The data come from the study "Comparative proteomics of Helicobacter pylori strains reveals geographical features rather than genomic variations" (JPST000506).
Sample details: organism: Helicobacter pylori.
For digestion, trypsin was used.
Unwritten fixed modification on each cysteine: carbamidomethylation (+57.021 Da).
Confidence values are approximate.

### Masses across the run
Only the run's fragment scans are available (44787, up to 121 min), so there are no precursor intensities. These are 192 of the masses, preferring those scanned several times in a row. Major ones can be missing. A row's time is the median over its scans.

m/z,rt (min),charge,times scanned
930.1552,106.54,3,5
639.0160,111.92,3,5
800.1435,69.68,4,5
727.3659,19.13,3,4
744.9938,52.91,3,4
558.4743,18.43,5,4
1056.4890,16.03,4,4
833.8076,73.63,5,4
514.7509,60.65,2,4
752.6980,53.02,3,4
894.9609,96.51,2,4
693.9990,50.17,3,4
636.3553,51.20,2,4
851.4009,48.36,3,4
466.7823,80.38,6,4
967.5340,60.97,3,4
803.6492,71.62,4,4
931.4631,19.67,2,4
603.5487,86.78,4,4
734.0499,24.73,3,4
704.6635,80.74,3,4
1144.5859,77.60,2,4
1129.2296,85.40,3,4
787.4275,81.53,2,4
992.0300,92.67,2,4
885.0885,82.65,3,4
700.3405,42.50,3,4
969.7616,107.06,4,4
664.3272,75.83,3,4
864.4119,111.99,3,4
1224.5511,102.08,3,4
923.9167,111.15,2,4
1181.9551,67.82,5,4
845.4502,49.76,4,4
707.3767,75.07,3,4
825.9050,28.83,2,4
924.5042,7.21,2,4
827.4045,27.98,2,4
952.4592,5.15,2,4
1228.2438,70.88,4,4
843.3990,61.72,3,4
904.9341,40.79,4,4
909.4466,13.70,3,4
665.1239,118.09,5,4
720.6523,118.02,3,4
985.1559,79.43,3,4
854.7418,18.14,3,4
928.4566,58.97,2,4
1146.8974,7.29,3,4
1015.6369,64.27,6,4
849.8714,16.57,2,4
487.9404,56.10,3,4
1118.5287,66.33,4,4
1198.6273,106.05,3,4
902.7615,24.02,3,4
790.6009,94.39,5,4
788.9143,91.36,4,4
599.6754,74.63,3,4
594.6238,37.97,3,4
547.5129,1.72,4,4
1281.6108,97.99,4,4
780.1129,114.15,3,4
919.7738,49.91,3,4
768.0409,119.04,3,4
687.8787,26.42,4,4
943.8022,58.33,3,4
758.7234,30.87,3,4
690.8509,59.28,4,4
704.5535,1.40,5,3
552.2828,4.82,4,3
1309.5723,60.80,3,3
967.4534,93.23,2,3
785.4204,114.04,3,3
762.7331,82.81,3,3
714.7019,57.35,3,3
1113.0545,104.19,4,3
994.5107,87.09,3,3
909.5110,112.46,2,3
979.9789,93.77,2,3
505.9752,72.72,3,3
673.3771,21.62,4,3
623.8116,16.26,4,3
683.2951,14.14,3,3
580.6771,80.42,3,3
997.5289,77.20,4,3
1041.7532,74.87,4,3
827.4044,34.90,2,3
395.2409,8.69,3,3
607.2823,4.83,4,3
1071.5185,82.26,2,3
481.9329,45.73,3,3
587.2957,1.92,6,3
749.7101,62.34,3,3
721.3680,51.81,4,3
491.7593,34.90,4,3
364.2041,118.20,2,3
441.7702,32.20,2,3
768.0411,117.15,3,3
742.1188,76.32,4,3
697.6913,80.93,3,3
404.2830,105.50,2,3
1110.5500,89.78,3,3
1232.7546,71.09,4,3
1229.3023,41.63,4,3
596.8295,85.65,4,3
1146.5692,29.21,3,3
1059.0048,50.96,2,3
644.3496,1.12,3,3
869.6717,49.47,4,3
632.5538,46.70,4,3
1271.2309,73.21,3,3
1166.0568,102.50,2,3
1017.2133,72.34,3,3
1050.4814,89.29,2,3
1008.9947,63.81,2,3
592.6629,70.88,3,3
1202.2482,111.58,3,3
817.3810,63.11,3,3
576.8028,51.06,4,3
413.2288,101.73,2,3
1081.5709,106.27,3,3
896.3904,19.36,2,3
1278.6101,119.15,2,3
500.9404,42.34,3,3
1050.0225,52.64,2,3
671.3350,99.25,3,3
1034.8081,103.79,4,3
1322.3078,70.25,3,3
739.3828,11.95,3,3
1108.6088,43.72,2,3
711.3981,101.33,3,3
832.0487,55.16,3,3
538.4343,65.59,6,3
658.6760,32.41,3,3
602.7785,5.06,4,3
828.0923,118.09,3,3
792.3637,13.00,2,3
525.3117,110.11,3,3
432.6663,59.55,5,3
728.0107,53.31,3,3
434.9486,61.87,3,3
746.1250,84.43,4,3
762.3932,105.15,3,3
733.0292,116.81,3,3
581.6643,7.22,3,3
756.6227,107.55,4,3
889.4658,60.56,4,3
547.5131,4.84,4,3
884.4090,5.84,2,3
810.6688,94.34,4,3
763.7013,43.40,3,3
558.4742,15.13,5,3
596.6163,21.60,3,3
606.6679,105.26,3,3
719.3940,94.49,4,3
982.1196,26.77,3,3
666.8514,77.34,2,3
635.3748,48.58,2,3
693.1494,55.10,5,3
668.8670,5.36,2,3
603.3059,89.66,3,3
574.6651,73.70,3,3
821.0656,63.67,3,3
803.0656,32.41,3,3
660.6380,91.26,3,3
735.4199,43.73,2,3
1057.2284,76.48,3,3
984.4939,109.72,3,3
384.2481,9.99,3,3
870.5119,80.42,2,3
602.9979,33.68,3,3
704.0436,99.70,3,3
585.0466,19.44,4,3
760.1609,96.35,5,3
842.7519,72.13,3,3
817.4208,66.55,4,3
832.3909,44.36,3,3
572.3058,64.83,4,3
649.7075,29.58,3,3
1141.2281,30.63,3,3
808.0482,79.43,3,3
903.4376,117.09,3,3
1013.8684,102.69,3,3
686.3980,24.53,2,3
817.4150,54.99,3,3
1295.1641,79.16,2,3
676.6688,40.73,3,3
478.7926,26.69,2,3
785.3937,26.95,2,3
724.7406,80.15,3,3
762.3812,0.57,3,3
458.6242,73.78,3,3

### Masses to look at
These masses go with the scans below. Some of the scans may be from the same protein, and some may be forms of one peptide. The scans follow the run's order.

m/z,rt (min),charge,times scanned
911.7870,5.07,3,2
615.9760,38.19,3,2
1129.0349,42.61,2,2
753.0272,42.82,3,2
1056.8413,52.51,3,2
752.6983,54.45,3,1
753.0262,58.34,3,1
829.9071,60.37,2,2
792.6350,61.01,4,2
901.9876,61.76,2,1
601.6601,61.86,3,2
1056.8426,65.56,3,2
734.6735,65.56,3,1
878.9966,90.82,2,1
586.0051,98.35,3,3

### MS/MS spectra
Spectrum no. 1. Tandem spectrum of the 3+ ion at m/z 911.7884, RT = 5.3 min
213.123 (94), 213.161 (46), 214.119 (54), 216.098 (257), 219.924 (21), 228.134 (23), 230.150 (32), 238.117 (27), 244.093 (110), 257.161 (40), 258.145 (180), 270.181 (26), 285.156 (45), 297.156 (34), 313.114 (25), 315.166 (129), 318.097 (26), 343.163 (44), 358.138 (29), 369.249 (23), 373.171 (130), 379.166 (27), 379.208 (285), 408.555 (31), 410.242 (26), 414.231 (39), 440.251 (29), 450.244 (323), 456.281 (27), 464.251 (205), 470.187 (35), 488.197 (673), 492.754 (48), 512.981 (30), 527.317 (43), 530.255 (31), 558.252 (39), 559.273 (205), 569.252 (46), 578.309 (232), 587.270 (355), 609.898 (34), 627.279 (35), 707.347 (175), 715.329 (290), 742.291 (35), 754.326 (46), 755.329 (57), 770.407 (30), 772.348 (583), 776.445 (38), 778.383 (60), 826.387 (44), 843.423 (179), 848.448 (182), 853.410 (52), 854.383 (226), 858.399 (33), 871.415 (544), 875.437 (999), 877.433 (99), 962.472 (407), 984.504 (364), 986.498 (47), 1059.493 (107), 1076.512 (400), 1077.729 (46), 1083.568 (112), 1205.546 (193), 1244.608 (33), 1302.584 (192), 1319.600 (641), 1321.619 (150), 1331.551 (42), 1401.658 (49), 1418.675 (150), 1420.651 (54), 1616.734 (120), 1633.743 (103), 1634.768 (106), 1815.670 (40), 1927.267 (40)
Fragment matches: {"internal GVL": 270.181, "internal QGV": 285.156, "internal SDD": 318.097, "internal VNE": 343.163, "internal NEN": 358.138, "internal GVLV": 369.249, "y3": 379.208, "y4": 450.244, "y5": 578.309, "y6": 707.347, "y7": 778.383, "y8": 875.437, "y9": 962.472, "y10-NH3": 1059.493, "y10": 1076.512, "y11": 1205.546, "y12-NH3": 1302.584, "y12": 1319.600, "y13": 1418.675}
Rank 1: LSDDIQGVLVFQVNENSPAEQAGFR
P(correct): 90%

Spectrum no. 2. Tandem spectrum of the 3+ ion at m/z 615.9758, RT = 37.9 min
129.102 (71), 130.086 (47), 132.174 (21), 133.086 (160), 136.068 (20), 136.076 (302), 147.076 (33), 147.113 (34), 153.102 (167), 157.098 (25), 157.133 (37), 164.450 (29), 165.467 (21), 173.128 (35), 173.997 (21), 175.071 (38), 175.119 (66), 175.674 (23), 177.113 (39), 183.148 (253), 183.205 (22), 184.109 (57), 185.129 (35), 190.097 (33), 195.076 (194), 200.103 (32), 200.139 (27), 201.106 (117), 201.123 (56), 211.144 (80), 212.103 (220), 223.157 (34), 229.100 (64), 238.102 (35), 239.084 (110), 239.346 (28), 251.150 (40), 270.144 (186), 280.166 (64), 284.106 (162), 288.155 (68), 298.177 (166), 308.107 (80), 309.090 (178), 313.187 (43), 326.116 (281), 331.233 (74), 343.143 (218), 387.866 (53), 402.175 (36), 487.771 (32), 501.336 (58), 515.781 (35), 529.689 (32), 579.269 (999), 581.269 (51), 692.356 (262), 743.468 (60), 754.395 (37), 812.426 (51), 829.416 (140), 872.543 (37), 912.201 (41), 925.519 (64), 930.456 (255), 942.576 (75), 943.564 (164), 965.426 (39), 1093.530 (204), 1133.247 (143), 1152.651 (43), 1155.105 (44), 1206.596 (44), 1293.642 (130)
Fragment matches: {"imm(Y)": 136.076, "internal LS-CO": 173.128, "y1": 175.119, "internal PL-CO": 183.148, "a2": 184.109, "b2-NH3": 195.076, "internal PM-CO": 201.106, "internal LS": 201.123, "internal PL": 211.144, "b2": 212.103, "internal HL-CO": 223.157, "internal PM": 229.100, "internal HL": 251.150, "internal PLS-H2O": 280.166, "internal PLS": 298.177, "internal FC": 308.107, "b3-NH3": 326.116, "b3": 343.143, "internal YTH": 402.175, "y4": 579.269, "y5": 692.356, "y6": 829.416, "y7": 930.456, "y8": 1093.530, "y9": 1206.596, "y10": 1293.642}
Rank 1: NPMPLSLYTHLPFCR
P(correct): 99%

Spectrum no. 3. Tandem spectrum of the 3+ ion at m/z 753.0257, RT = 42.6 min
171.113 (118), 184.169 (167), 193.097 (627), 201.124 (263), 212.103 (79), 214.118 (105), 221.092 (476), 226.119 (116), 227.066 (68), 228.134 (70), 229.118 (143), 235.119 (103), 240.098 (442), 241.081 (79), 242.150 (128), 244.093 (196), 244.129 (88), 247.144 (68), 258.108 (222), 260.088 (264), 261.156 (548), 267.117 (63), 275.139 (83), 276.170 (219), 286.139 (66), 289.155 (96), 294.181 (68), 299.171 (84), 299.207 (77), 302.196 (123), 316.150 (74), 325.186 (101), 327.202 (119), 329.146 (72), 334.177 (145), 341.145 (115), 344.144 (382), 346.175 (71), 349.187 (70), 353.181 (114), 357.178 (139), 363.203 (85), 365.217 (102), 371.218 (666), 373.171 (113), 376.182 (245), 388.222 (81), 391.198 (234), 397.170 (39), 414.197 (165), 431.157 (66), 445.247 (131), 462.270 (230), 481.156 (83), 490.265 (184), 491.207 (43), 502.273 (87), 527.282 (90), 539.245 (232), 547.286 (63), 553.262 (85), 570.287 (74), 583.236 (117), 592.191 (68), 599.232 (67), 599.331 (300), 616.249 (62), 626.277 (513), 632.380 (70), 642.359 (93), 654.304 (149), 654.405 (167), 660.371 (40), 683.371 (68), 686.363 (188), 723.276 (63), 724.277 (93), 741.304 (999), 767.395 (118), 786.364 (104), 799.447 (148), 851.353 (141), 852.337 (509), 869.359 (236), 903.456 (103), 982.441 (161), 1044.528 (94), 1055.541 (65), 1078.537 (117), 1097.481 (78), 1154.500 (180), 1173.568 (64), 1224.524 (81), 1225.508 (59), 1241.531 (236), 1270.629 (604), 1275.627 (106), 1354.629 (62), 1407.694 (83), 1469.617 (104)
Fragment matches: {"internal LG": 171.113, "a2": 193.097, "internal LS": 201.124, "internal GVG": 214.118, "b2": 221.092, "internal DL": 229.118, "internal LQ": 242.150, "internal QD": 244.093, "y2-NH3": 244.129, "internal SGD": 260.088, "y2": 261.156, "internal GDL": 286.139, "internal GLQ": 299.171, "internal DLS": 316.150, "internal LGVG": 327.202, "b3": 334.177, "internal LQD": 357.178, "a4": 363.203, "internal DLSG": 373.171, "y3": 376.182, "b4": 391.198, "internal GLQD": 414.197, "a5": 462.270, "internal N(deam)SYD": 481.156, "b5": 490.265, "y4": 539.245, "b6": 547.286, "y5": 626.277, "a7": 632.380, "b7-H2O": 642.359, "b7": 660.371, "y6-NH3": 724.277, "y6": 741.304, "y7-H2O": 851.353, "y7-NH3": 852.337, "y7": 869.359, "b9": 903.456, "y8": 982.441, "y9": 1097.481, "y10": 1154.500, "y11": 1241.531, "b13": 1275.627, "y12": 1354.629}
Rank 1: GYLGVGLQDLSGDLQN(deam)SYDNK
P(correct): 99%

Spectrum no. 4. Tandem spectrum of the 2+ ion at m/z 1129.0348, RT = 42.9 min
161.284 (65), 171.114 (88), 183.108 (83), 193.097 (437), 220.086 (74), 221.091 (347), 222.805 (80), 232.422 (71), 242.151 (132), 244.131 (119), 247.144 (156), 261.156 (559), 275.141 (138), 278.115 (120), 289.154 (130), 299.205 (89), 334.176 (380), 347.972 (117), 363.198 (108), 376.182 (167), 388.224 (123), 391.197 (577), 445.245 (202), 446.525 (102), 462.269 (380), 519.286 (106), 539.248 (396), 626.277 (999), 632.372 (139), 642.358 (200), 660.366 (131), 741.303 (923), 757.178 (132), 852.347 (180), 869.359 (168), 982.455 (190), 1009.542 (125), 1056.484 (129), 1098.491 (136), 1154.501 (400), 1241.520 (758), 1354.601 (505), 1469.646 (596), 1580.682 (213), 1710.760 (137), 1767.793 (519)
The same neutral mass as scan 3, at another charge and at about the same time. Shared peaks include that scan's y4, y5, y6, y7, y8, y10, y11 and y12.
Fragment matches: {"internal LG": 171.114, "a2": 193.097, "b2": 221.091, "internal LQ": 242.151, "y2-NH3": 244.131, "y2": 261.156, "b3": 334.176, "a4": 363.198, "y3": 376.182, "b4": 391.197, "y4": 539.248, "y5": 626.277, "a7": 632.372, "b7-H2O": 642.358, "b7": 660.366, "y6": 741.303, "y7-NH3": 852.347, "y7": 869.359, "y8": 982.455, "y10": 1154.501, "y11": 1241.520, "y12": 1354.601, "y13": 1469.646, "y14-NH3": 1580.682, "y15": 1710.760, "y16": 1767.793}
Rank 1: GYLGVGLQDLSGDLQN(deam)SYDNK
P(correct): 99%

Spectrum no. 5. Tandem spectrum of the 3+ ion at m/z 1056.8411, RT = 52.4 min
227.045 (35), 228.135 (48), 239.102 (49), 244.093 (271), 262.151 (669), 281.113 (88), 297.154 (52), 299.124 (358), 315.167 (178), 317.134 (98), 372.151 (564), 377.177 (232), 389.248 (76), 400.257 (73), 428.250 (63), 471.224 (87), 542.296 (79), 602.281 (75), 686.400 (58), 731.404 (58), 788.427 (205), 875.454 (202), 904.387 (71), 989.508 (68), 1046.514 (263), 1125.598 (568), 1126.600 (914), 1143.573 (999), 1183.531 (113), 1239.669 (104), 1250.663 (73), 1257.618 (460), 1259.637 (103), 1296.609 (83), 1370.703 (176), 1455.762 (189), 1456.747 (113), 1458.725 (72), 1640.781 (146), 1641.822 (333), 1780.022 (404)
Fragment matches: {"internal IN": 228.135, "y2": 262.151, "b4-H2O": 297.154, "b4": 315.167, "y3": 377.177, "a5": 400.257, "b5": 428.250, "b6": 542.296, "y7": 731.404, "y8": 788.427, "y9": 875.454, "y10": 989.508, "y11": 1046.514, "y12": 1143.573, "b11": 1183.531, "y13": 1257.618, "b12": 1296.609, "y14": 1370.703}
Rank 1: SGIGINSYEN(deam)FIQTDASINPGNSGGALIDSR
P(correct): 65%
Runners-up: SGIGIN(deam)SYENFIQTDASINPGNSGGALIDSR (25%)
These differ only in where the modification sits.

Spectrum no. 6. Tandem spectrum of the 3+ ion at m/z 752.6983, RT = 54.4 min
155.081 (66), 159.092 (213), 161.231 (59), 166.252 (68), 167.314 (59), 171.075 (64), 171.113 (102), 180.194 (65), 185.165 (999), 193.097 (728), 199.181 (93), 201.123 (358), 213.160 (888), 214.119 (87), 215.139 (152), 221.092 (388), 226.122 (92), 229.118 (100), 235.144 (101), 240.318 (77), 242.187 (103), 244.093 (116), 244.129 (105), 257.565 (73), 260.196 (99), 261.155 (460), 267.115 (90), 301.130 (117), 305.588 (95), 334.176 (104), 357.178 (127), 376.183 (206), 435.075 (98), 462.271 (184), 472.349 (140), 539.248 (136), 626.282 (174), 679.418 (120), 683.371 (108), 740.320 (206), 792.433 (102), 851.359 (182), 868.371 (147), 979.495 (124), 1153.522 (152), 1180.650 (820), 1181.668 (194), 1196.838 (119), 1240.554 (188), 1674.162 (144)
Against scan 4, the neutral mass is about 0.98 Da lighter. Shared peaks include that scan's b2, b3, y2, y3, y4 and y5. Shifted by that mass: scan 4's y6 to 740.320, y7 to 868.371, y10 to 1153.522, y11 to 1240.554.
Fragment matches: {"a2": 193.097, "internal GVG": 214.119, "b2": 221.092, "y2-NH3": 244.129, "y2": 261.155, "b3": 334.176, "internal LQD": 357.178, "y3": 376.183, "y4": 539.248, "y5": 626.282, "y6": 740.320, "y7-NH3": 851.359, "y7": 868.371, "y10": 1153.522, "y11": 1240.554}
Rank 1: GYLGVGLQDLSGDLQNSYDNK
P(correct): 99%

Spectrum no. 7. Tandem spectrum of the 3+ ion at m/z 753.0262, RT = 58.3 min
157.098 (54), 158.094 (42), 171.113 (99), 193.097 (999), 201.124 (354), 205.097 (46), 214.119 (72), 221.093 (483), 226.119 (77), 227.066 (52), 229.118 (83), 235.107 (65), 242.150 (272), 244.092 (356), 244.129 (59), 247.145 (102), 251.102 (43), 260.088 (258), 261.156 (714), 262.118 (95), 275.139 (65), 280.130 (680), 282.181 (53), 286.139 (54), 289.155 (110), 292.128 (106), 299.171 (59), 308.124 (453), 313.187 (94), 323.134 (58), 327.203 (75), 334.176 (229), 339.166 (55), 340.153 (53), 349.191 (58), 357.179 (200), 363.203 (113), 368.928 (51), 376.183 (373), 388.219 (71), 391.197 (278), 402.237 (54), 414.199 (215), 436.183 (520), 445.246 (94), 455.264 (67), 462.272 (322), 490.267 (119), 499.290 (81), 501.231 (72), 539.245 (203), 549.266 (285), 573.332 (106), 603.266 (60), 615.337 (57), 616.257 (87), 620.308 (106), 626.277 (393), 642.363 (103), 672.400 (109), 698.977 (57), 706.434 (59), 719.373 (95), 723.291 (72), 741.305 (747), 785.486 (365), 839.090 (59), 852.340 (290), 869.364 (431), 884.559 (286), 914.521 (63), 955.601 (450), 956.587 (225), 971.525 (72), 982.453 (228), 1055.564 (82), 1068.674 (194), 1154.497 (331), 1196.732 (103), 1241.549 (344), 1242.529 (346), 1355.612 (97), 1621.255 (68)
Same precursor as scan 3, but 16 min later. Shared peaks include that scan's y2, y3, y4, y5, y6, y7, y8 and y10.
Fragment matches: {"internal GV": 157.098, "internal LG": 171.113, "a2": 193.097, "internal LS": 201.124, "internal GVG": 214.119, "b2": 221.093, "internal DL": 229.118, "internal LQ": 242.150, "internal QD": 244.092, "y2-NH3": 244.129, "internal SY": 251.102, "internal SGD": 260.088, "y2": 261.156, "internal GDL": 286.139, "internal GLQ": 299.171, "internal LGVG": 327.203, "b3": 334.176, "internal LQD": 357.179, "a4": 363.203, "y3": 376.183, "b4": 391.197, "internal GLQD": 414.199, "a5": 462.272, "b5": 490.267, "y4": 539.245, "y5": 626.277, "b7-H2O": 642.363, "y6-H2O": 723.291, "y6": 741.305, "y7-NH3": 852.340, "y7": 869.364, "y8": 982.453, "y10": 1154.497}
Rank 1: GYLGVGLQDLSGDLQN(deam)SYDNK
P(correct): 99%

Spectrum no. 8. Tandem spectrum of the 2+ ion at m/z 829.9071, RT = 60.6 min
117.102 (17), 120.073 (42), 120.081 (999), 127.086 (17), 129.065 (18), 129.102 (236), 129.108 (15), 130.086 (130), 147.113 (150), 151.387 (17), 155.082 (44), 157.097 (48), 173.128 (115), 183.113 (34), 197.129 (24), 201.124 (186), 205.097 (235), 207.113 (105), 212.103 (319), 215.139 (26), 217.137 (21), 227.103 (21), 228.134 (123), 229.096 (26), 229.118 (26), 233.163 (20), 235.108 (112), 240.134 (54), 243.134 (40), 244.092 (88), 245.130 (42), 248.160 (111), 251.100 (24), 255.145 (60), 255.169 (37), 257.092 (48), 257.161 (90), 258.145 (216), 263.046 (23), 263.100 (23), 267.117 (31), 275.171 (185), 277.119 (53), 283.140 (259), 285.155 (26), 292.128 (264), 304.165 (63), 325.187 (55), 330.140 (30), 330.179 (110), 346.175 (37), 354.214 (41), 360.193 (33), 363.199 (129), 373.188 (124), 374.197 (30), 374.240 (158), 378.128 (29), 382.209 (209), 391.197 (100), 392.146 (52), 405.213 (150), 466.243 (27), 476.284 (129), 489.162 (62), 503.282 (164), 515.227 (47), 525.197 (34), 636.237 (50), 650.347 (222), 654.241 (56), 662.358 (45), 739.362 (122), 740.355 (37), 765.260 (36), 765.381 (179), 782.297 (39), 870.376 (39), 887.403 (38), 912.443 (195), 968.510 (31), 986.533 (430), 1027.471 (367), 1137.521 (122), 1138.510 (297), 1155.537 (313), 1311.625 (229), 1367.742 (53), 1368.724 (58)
Fragment matches: {"imm(F)": 120.081, "y1-H2O": 129.102, "y1-NH3": 130.086, "y1": 147.113, "internal GV": 157.097, "a2": 173.128, "b2-H2O": 183.113, "b2": 201.124, "internal FG": 205.097, "internal SF-CO": 207.113, "internal VQ": 228.134, "internal EV": 229.118, "internal SF": 235.108, "internal QD": 244.092, "y2-H2O": 257.161, "y2-NH3": 258.145, "internal DF": 263.100, "y2": 275.171, "internal FE": 277.119, "internal GVQ": 285.155, "internal SFG": 292.128, "internal FGV": 304.165, "b3-H2O": 330.179, "y3": 374.240, "internal DFD": 378.128, "internal SFGV": 391.197, "internal DFE": 392.146, "b4": 405.213, "y4": 503.282, "internal DFDF": 525.197, "y5": 650.347, "y6": 765.381, "y7": 912.443, "y8": 1027.471, "y9-H2O": 1137.521, "b10-H2O": 1138.510, "y9": 1155.537, "y11": 1311.625}
Rank 1: LSFGVQDFDFEVQK
P(correct): 99%

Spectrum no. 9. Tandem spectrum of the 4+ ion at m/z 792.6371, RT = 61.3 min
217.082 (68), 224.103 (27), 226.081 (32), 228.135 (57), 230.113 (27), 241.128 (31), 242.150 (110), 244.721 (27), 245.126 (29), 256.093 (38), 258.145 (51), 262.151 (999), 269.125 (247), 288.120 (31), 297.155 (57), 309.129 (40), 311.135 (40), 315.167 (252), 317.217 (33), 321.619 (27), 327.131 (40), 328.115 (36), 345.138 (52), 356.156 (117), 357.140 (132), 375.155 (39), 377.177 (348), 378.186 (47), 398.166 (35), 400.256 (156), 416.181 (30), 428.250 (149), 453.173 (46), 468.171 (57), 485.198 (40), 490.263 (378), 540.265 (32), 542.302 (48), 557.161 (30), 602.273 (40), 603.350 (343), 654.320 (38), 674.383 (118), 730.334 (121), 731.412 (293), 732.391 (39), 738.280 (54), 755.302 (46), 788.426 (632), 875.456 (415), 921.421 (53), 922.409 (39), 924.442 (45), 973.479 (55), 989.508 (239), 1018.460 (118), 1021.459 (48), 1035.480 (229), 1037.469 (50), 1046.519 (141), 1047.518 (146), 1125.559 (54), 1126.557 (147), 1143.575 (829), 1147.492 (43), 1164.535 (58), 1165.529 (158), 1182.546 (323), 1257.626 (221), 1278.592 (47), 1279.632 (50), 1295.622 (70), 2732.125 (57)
Fragment matches: {"internal TD": 217.082, "internal IN": 228.135, "internal QT": 230.113, "internal IQ": 242.150, "y2-NH3": 245.126, "b3": 258.145, "y2": 262.151, "internal NPG": 269.125, "internal TDA": 288.120, "b4-H2O": 297.155, "b4": 315.167, "internal QTD-H2O": 327.131, "internal QTD": 345.138, "internal PGNS": 356.156, "internal TDAS": 375.155, "y3": 377.177, "y3 iso1": 378.186, "a5": 400.256, "internal QTDA": 416.181, "b5": 428.250, "y4": 490.263, "b6": 542.302, "y5": 603.350, "y6": 674.383, "y7": 731.412, "y8": 788.426, "y9": 875.456, "b9": 921.421, "b9 iso1": 922.409, "y10": 989.508, "b10-NH3": 1018.460, "b10": 1035.480, "y11": 1046.519, "y11 iso1": 1047.518, "y12-H2O": 1125.559, "y12-NH3": 1126.557, "y12": 1143.575, "b11-H2O": 1164.535, "b11-NH3": 1165.529, "b11": 1182.546, "y13": 1257.626, "b12-NH3": 1278.592, "b12": 1295.622}
Rank 1: SGIGINSYENFIQTDASINPGNSGGALIDSR
P(correct): 99%

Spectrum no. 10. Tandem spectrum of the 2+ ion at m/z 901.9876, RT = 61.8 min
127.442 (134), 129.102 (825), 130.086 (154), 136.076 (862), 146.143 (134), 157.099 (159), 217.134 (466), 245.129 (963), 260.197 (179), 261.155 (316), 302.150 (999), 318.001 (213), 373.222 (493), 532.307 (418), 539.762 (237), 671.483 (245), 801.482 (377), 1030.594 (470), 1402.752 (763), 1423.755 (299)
Fragment matches: {"y1-H2O": 129.102, "y1-NH3": 130.086, "internal GV": 157.099, "a2": 217.134, "b2": 245.129, "y2": 261.155, "b3": 302.150, "y5": 532.307, "y8": 801.482, "y10": 1030.594, "y14": 1402.752}
Rank 1: PFGVGESVTQGIVSALNK
P(correct): 90%

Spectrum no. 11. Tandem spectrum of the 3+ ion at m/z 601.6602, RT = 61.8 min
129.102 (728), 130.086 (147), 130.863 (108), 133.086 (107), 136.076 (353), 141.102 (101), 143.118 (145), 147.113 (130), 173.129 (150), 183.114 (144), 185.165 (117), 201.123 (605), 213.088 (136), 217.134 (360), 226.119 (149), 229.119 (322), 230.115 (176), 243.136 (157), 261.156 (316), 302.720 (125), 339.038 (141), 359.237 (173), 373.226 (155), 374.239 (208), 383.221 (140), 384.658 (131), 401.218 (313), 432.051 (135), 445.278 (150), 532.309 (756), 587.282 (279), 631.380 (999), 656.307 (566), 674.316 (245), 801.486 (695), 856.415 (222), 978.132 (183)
Same neutral mass as scan 10, at another charge and at about the same time. Recurring here: that scan's y2, y5 and y8.
Fragment matches: {"y1-H2O": 129.102, "y1-NH3": 130.086, "y1": 147.113, "internal VT-CO": 173.129, "internal VT-H2O": 183.114, "internal VT": 201.123, "a2": 217.134, "internal TQ": 230.115, "y2": 261.156, "a4": 373.226, "y3": 374.239, "b4": 401.218, "y4": 445.278, "y5": 532.309, "b6": 587.282, "y6": 631.380, "b7-H2O": 656.307, "b7": 674.316, "y8": 801.486, "b9-H2O": 856.415}
Rank 1: PFGVGESVTQGIVSALNK
P(correct): 99%

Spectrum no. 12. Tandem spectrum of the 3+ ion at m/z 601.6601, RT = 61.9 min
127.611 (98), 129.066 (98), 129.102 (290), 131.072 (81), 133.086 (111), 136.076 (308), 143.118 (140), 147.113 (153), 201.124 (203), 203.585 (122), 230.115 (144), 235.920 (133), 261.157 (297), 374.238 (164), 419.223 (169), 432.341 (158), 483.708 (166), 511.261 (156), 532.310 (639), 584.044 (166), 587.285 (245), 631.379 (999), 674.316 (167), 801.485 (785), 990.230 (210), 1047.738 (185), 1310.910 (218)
The same precursor as scan 11 and at about the same time. Shared peaks include that scan's b6, b7, y1, y2, y3, y5, y6 and y8.
Fragment matches: {"y1-H2O": 129.102, "y1": 147.113, "internal VT": 201.124, "internal TQ": 230.115, "y2": 261.157, "y3": 374.238, "y5": 532.310, "b6": 587.285, "y6": 631.379, "b7": 674.316, "y8": 801.485}
Rank 1: PFGVGESVTQGIVSALNK
P(correct): 90%

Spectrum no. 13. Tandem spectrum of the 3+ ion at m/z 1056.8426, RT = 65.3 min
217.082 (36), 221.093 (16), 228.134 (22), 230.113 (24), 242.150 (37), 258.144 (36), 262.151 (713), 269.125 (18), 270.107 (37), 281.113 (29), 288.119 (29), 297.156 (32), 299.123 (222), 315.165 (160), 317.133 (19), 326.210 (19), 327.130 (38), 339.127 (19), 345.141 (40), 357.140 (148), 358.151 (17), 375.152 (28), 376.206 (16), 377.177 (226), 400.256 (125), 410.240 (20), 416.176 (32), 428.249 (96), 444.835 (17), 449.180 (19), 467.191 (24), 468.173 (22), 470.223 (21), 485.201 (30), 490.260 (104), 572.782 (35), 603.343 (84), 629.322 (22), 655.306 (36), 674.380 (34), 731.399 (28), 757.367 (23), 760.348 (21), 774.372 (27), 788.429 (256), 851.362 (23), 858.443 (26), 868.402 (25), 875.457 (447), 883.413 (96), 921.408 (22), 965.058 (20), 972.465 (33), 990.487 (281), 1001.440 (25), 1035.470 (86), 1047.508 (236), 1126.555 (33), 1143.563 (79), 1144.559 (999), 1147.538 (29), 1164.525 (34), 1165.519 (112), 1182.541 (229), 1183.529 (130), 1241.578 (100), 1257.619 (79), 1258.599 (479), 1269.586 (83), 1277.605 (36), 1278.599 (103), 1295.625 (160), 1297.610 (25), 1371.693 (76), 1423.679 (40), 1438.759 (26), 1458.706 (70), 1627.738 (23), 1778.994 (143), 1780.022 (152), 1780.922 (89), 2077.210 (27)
Against scan 9, this peptide measures about 0.99 Da heavier. Shared peaks include scan 9's y2, y3, y4, y5, y6, y7, y8 and y9. Moved by the same mass: scan 9's y10 to 990.487, y11 to 1047.508, y12 to 1144.559, y13 to 1258.599.
Fragment matches: {"internal TD": 217.082, "internal IN": 228.134, "internal QT": 230.113, "internal IQ": 242.150, "b3": 258.144, "y2": 262.151, "internal NPG": 269.125, "internal PGN(deam)": 270.107, "internal TDA": 288.119, "b4-H2O": 297.156, "b4": 315.165, "internal QTD-H2O": 327.130, "internal QTD": 345.141, "internal PGN(deam)S": 357.140, "internal TDAS": 375.152, "y3": 377.177, "a5": 400.256, "b5-H2O": 410.240, "internal QTDA": 416.176, "b5": 428.249, "y4": 490.260, "y12²⁺": 572.782, "y5": 603.343, "b7": 629.322, "y6": 674.380, "y7": 731.399, "b8-H2O": 774.372, "y8": 788.429, "y9": 875.457, "y10-H2O": 972.465, "y10": 990.487, "b10": 1035.470, "y11": 1047.508, "y12-H2O": 1126.555, "y12": 1144.559, "b11-H2O": 1164.525, "b11-NH3": 1165.519, "b11": 1182.541, "b11 iso1": 1183.529, "y13-NH3": 1241.578, "y13": 1258.599, "b12-H2O": 1277.605, "b12-NH3": 1278.599, "b12": 1295.625, "y14": 1371.693, "b13": 1423.679, "y15": 1458.706, "y17-NH3": 1627.738}
Rank 1: SGIGINSYENFIQTDASINPGN(deam)SGGALIDSR
P(correct): 99%

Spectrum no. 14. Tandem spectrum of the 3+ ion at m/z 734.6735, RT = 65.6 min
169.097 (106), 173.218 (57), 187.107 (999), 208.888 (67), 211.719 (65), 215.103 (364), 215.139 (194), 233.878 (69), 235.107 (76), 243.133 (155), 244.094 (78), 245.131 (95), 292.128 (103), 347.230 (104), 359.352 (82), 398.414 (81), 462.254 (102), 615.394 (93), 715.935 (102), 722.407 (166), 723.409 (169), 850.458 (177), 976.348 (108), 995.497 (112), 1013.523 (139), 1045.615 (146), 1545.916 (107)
Fragment matches: none
Rank 1: unidentified

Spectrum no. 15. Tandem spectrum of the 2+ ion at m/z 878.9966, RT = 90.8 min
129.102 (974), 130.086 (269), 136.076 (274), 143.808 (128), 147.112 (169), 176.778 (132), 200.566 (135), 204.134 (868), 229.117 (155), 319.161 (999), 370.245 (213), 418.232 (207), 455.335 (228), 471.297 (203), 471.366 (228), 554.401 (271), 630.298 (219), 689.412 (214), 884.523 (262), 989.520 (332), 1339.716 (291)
Fragment matches: {"y1-H2O": 129.102, "y1-NH3": 130.086, "y1": 147.112, "y2": 204.134, "internal DL": 229.117, "y3": 319.161, "b4": 370.245, "y4": 418.232, "y9": 989.520}
Rank 1: KAGILVWDLITEVN(deam)GK
P(correct): 90%

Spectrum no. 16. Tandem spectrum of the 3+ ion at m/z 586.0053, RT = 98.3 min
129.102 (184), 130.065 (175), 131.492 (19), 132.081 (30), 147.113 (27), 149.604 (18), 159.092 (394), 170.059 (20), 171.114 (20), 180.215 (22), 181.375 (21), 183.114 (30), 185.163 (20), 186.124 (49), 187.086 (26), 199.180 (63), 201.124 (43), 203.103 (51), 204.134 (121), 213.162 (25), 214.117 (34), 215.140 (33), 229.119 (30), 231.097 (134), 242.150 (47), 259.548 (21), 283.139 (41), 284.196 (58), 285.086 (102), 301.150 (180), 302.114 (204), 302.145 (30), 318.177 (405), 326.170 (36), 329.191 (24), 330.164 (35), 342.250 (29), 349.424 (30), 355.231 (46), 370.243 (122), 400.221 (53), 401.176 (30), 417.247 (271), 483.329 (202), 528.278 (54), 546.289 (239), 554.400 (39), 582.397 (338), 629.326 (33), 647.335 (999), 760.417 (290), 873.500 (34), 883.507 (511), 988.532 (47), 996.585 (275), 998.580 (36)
Compared with scan 15, this peptide measures about 0.98 Da lighter. Shared peaks include scan 15's b4, y1 and y2. Shifted by that mass: scan 15's y3 to 318.177, y4 to 417.247, y9 to 988.532.
Fragment matches: {"y1-H2O": 129.102, "y1": 147.113, "imm(W)": 159.092, "internal GI": 171.114, "b2-NH3": 183.114, "internal LV-CO": 185.163, "y2-H2O": 186.124, "internal DL-CO": 201.124, "internal TE-CO": 203.103, "y2": 204.134, "internal LV": 213.162, "internal VN": 214.117, "internal IT": 215.140, "internal DL": 229.119, "internal TE": 231.097, "internal AGI": 242.150, "internal GIL": 284.196, "y3-NH3": 301.150, "internal WD": 302.114, "y3": 318.177, "internal TEV": 330.164, "a4": 342.250, "internal AGIL": 355.231, "b4": 370.243, "y4-NH3": 400.221, "internal VWD": 401.176, "y4": 417.247, "b5": 483.329, "y5-H2O": 528.278, "y5": 546.289, "a6": 554.400, "b6": 582.397, "y6-H2O": 629.326, "y6": 647.335, "y7": 760.417, "y8": 873.500, "b8": 883.507, "y9": 988.532, "b9": 996.585}
Rank 1: KAGILVWDLITEVNGK
P(correct): 99%

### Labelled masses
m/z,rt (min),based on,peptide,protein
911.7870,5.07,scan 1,LSDDIQGVLVFQVNENSPAEQAGFR,a variant or close relative of Do family serine endopeptidase (A0AAP9ADB9)
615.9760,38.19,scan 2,NPMPLSLYTHLPFCR,hemN
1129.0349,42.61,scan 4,GYLGVGLQDLSGDLQN(deam)SYDNK,Do family serine endopeptidase (A0AAP9ADB9)
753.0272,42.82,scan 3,GYLGVGLQDLSGDLQN(deam)SYDNK,Do family serine endopeptidase (A0AAP9ADB9)
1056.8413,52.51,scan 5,SGIGINSYEN(deam)FIQTDASINPGNSGGALIDSR (site uncertain),Do family serine endopeptidase (A0AAP9ADB9)
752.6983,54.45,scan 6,GYLGVGLQDLSGDLQNSYDNK,Do family serine endopeptidase (A0AAP9ADB9)
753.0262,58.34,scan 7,GYLGVGLQDLSGDLQN(deam)SYDNK,Do family serine endopeptidase (A0AAP9ADB9)
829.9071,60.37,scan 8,LSFGVQDFDFEVQK,hemN
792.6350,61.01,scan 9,SGIGINSYENFIQTDASINPGNSGGALIDSR,Do family serine endopeptidase (A0AAP9ADB9)
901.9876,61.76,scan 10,PFGVGESVTQGIVSALNK,Do family serine endopeptidase (A0AAP9ADB9)
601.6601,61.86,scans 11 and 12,PFGVGESVTQGIVSALNK,Do family serine endopeptidase (A0AAP9ADB9)
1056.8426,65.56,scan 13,SGIGINSYENFIQTDASINPGN(deam)SGGALIDSR,Do family serine endopeptidase (A0AAP9ADB9)
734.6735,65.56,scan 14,no label,-
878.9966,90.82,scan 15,KAGILVWDLITEVN(deam)GK,Do family serine endopeptidase (A0AAP9ADB9)
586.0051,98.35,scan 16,KAGILVWDLITEVNGK,Do family serine endopeptidase (A0AAP9ADB9)

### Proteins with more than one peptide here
- Scans 1, 3, 4, 5, 6, 7, 9, 10, 11, 12, 13, 15 and 16: 5 peptides of Do family serine endopeptidase (RGC53_04820, A0AAP9ADB9) or of its close relatives.
- Scans 2 and 8: 2 peptides of Coproporphyrinogen-III oxidase (hemN, A0AB37UYV7). These scans cover residues 49-63 and 169-182 of its 457 residues.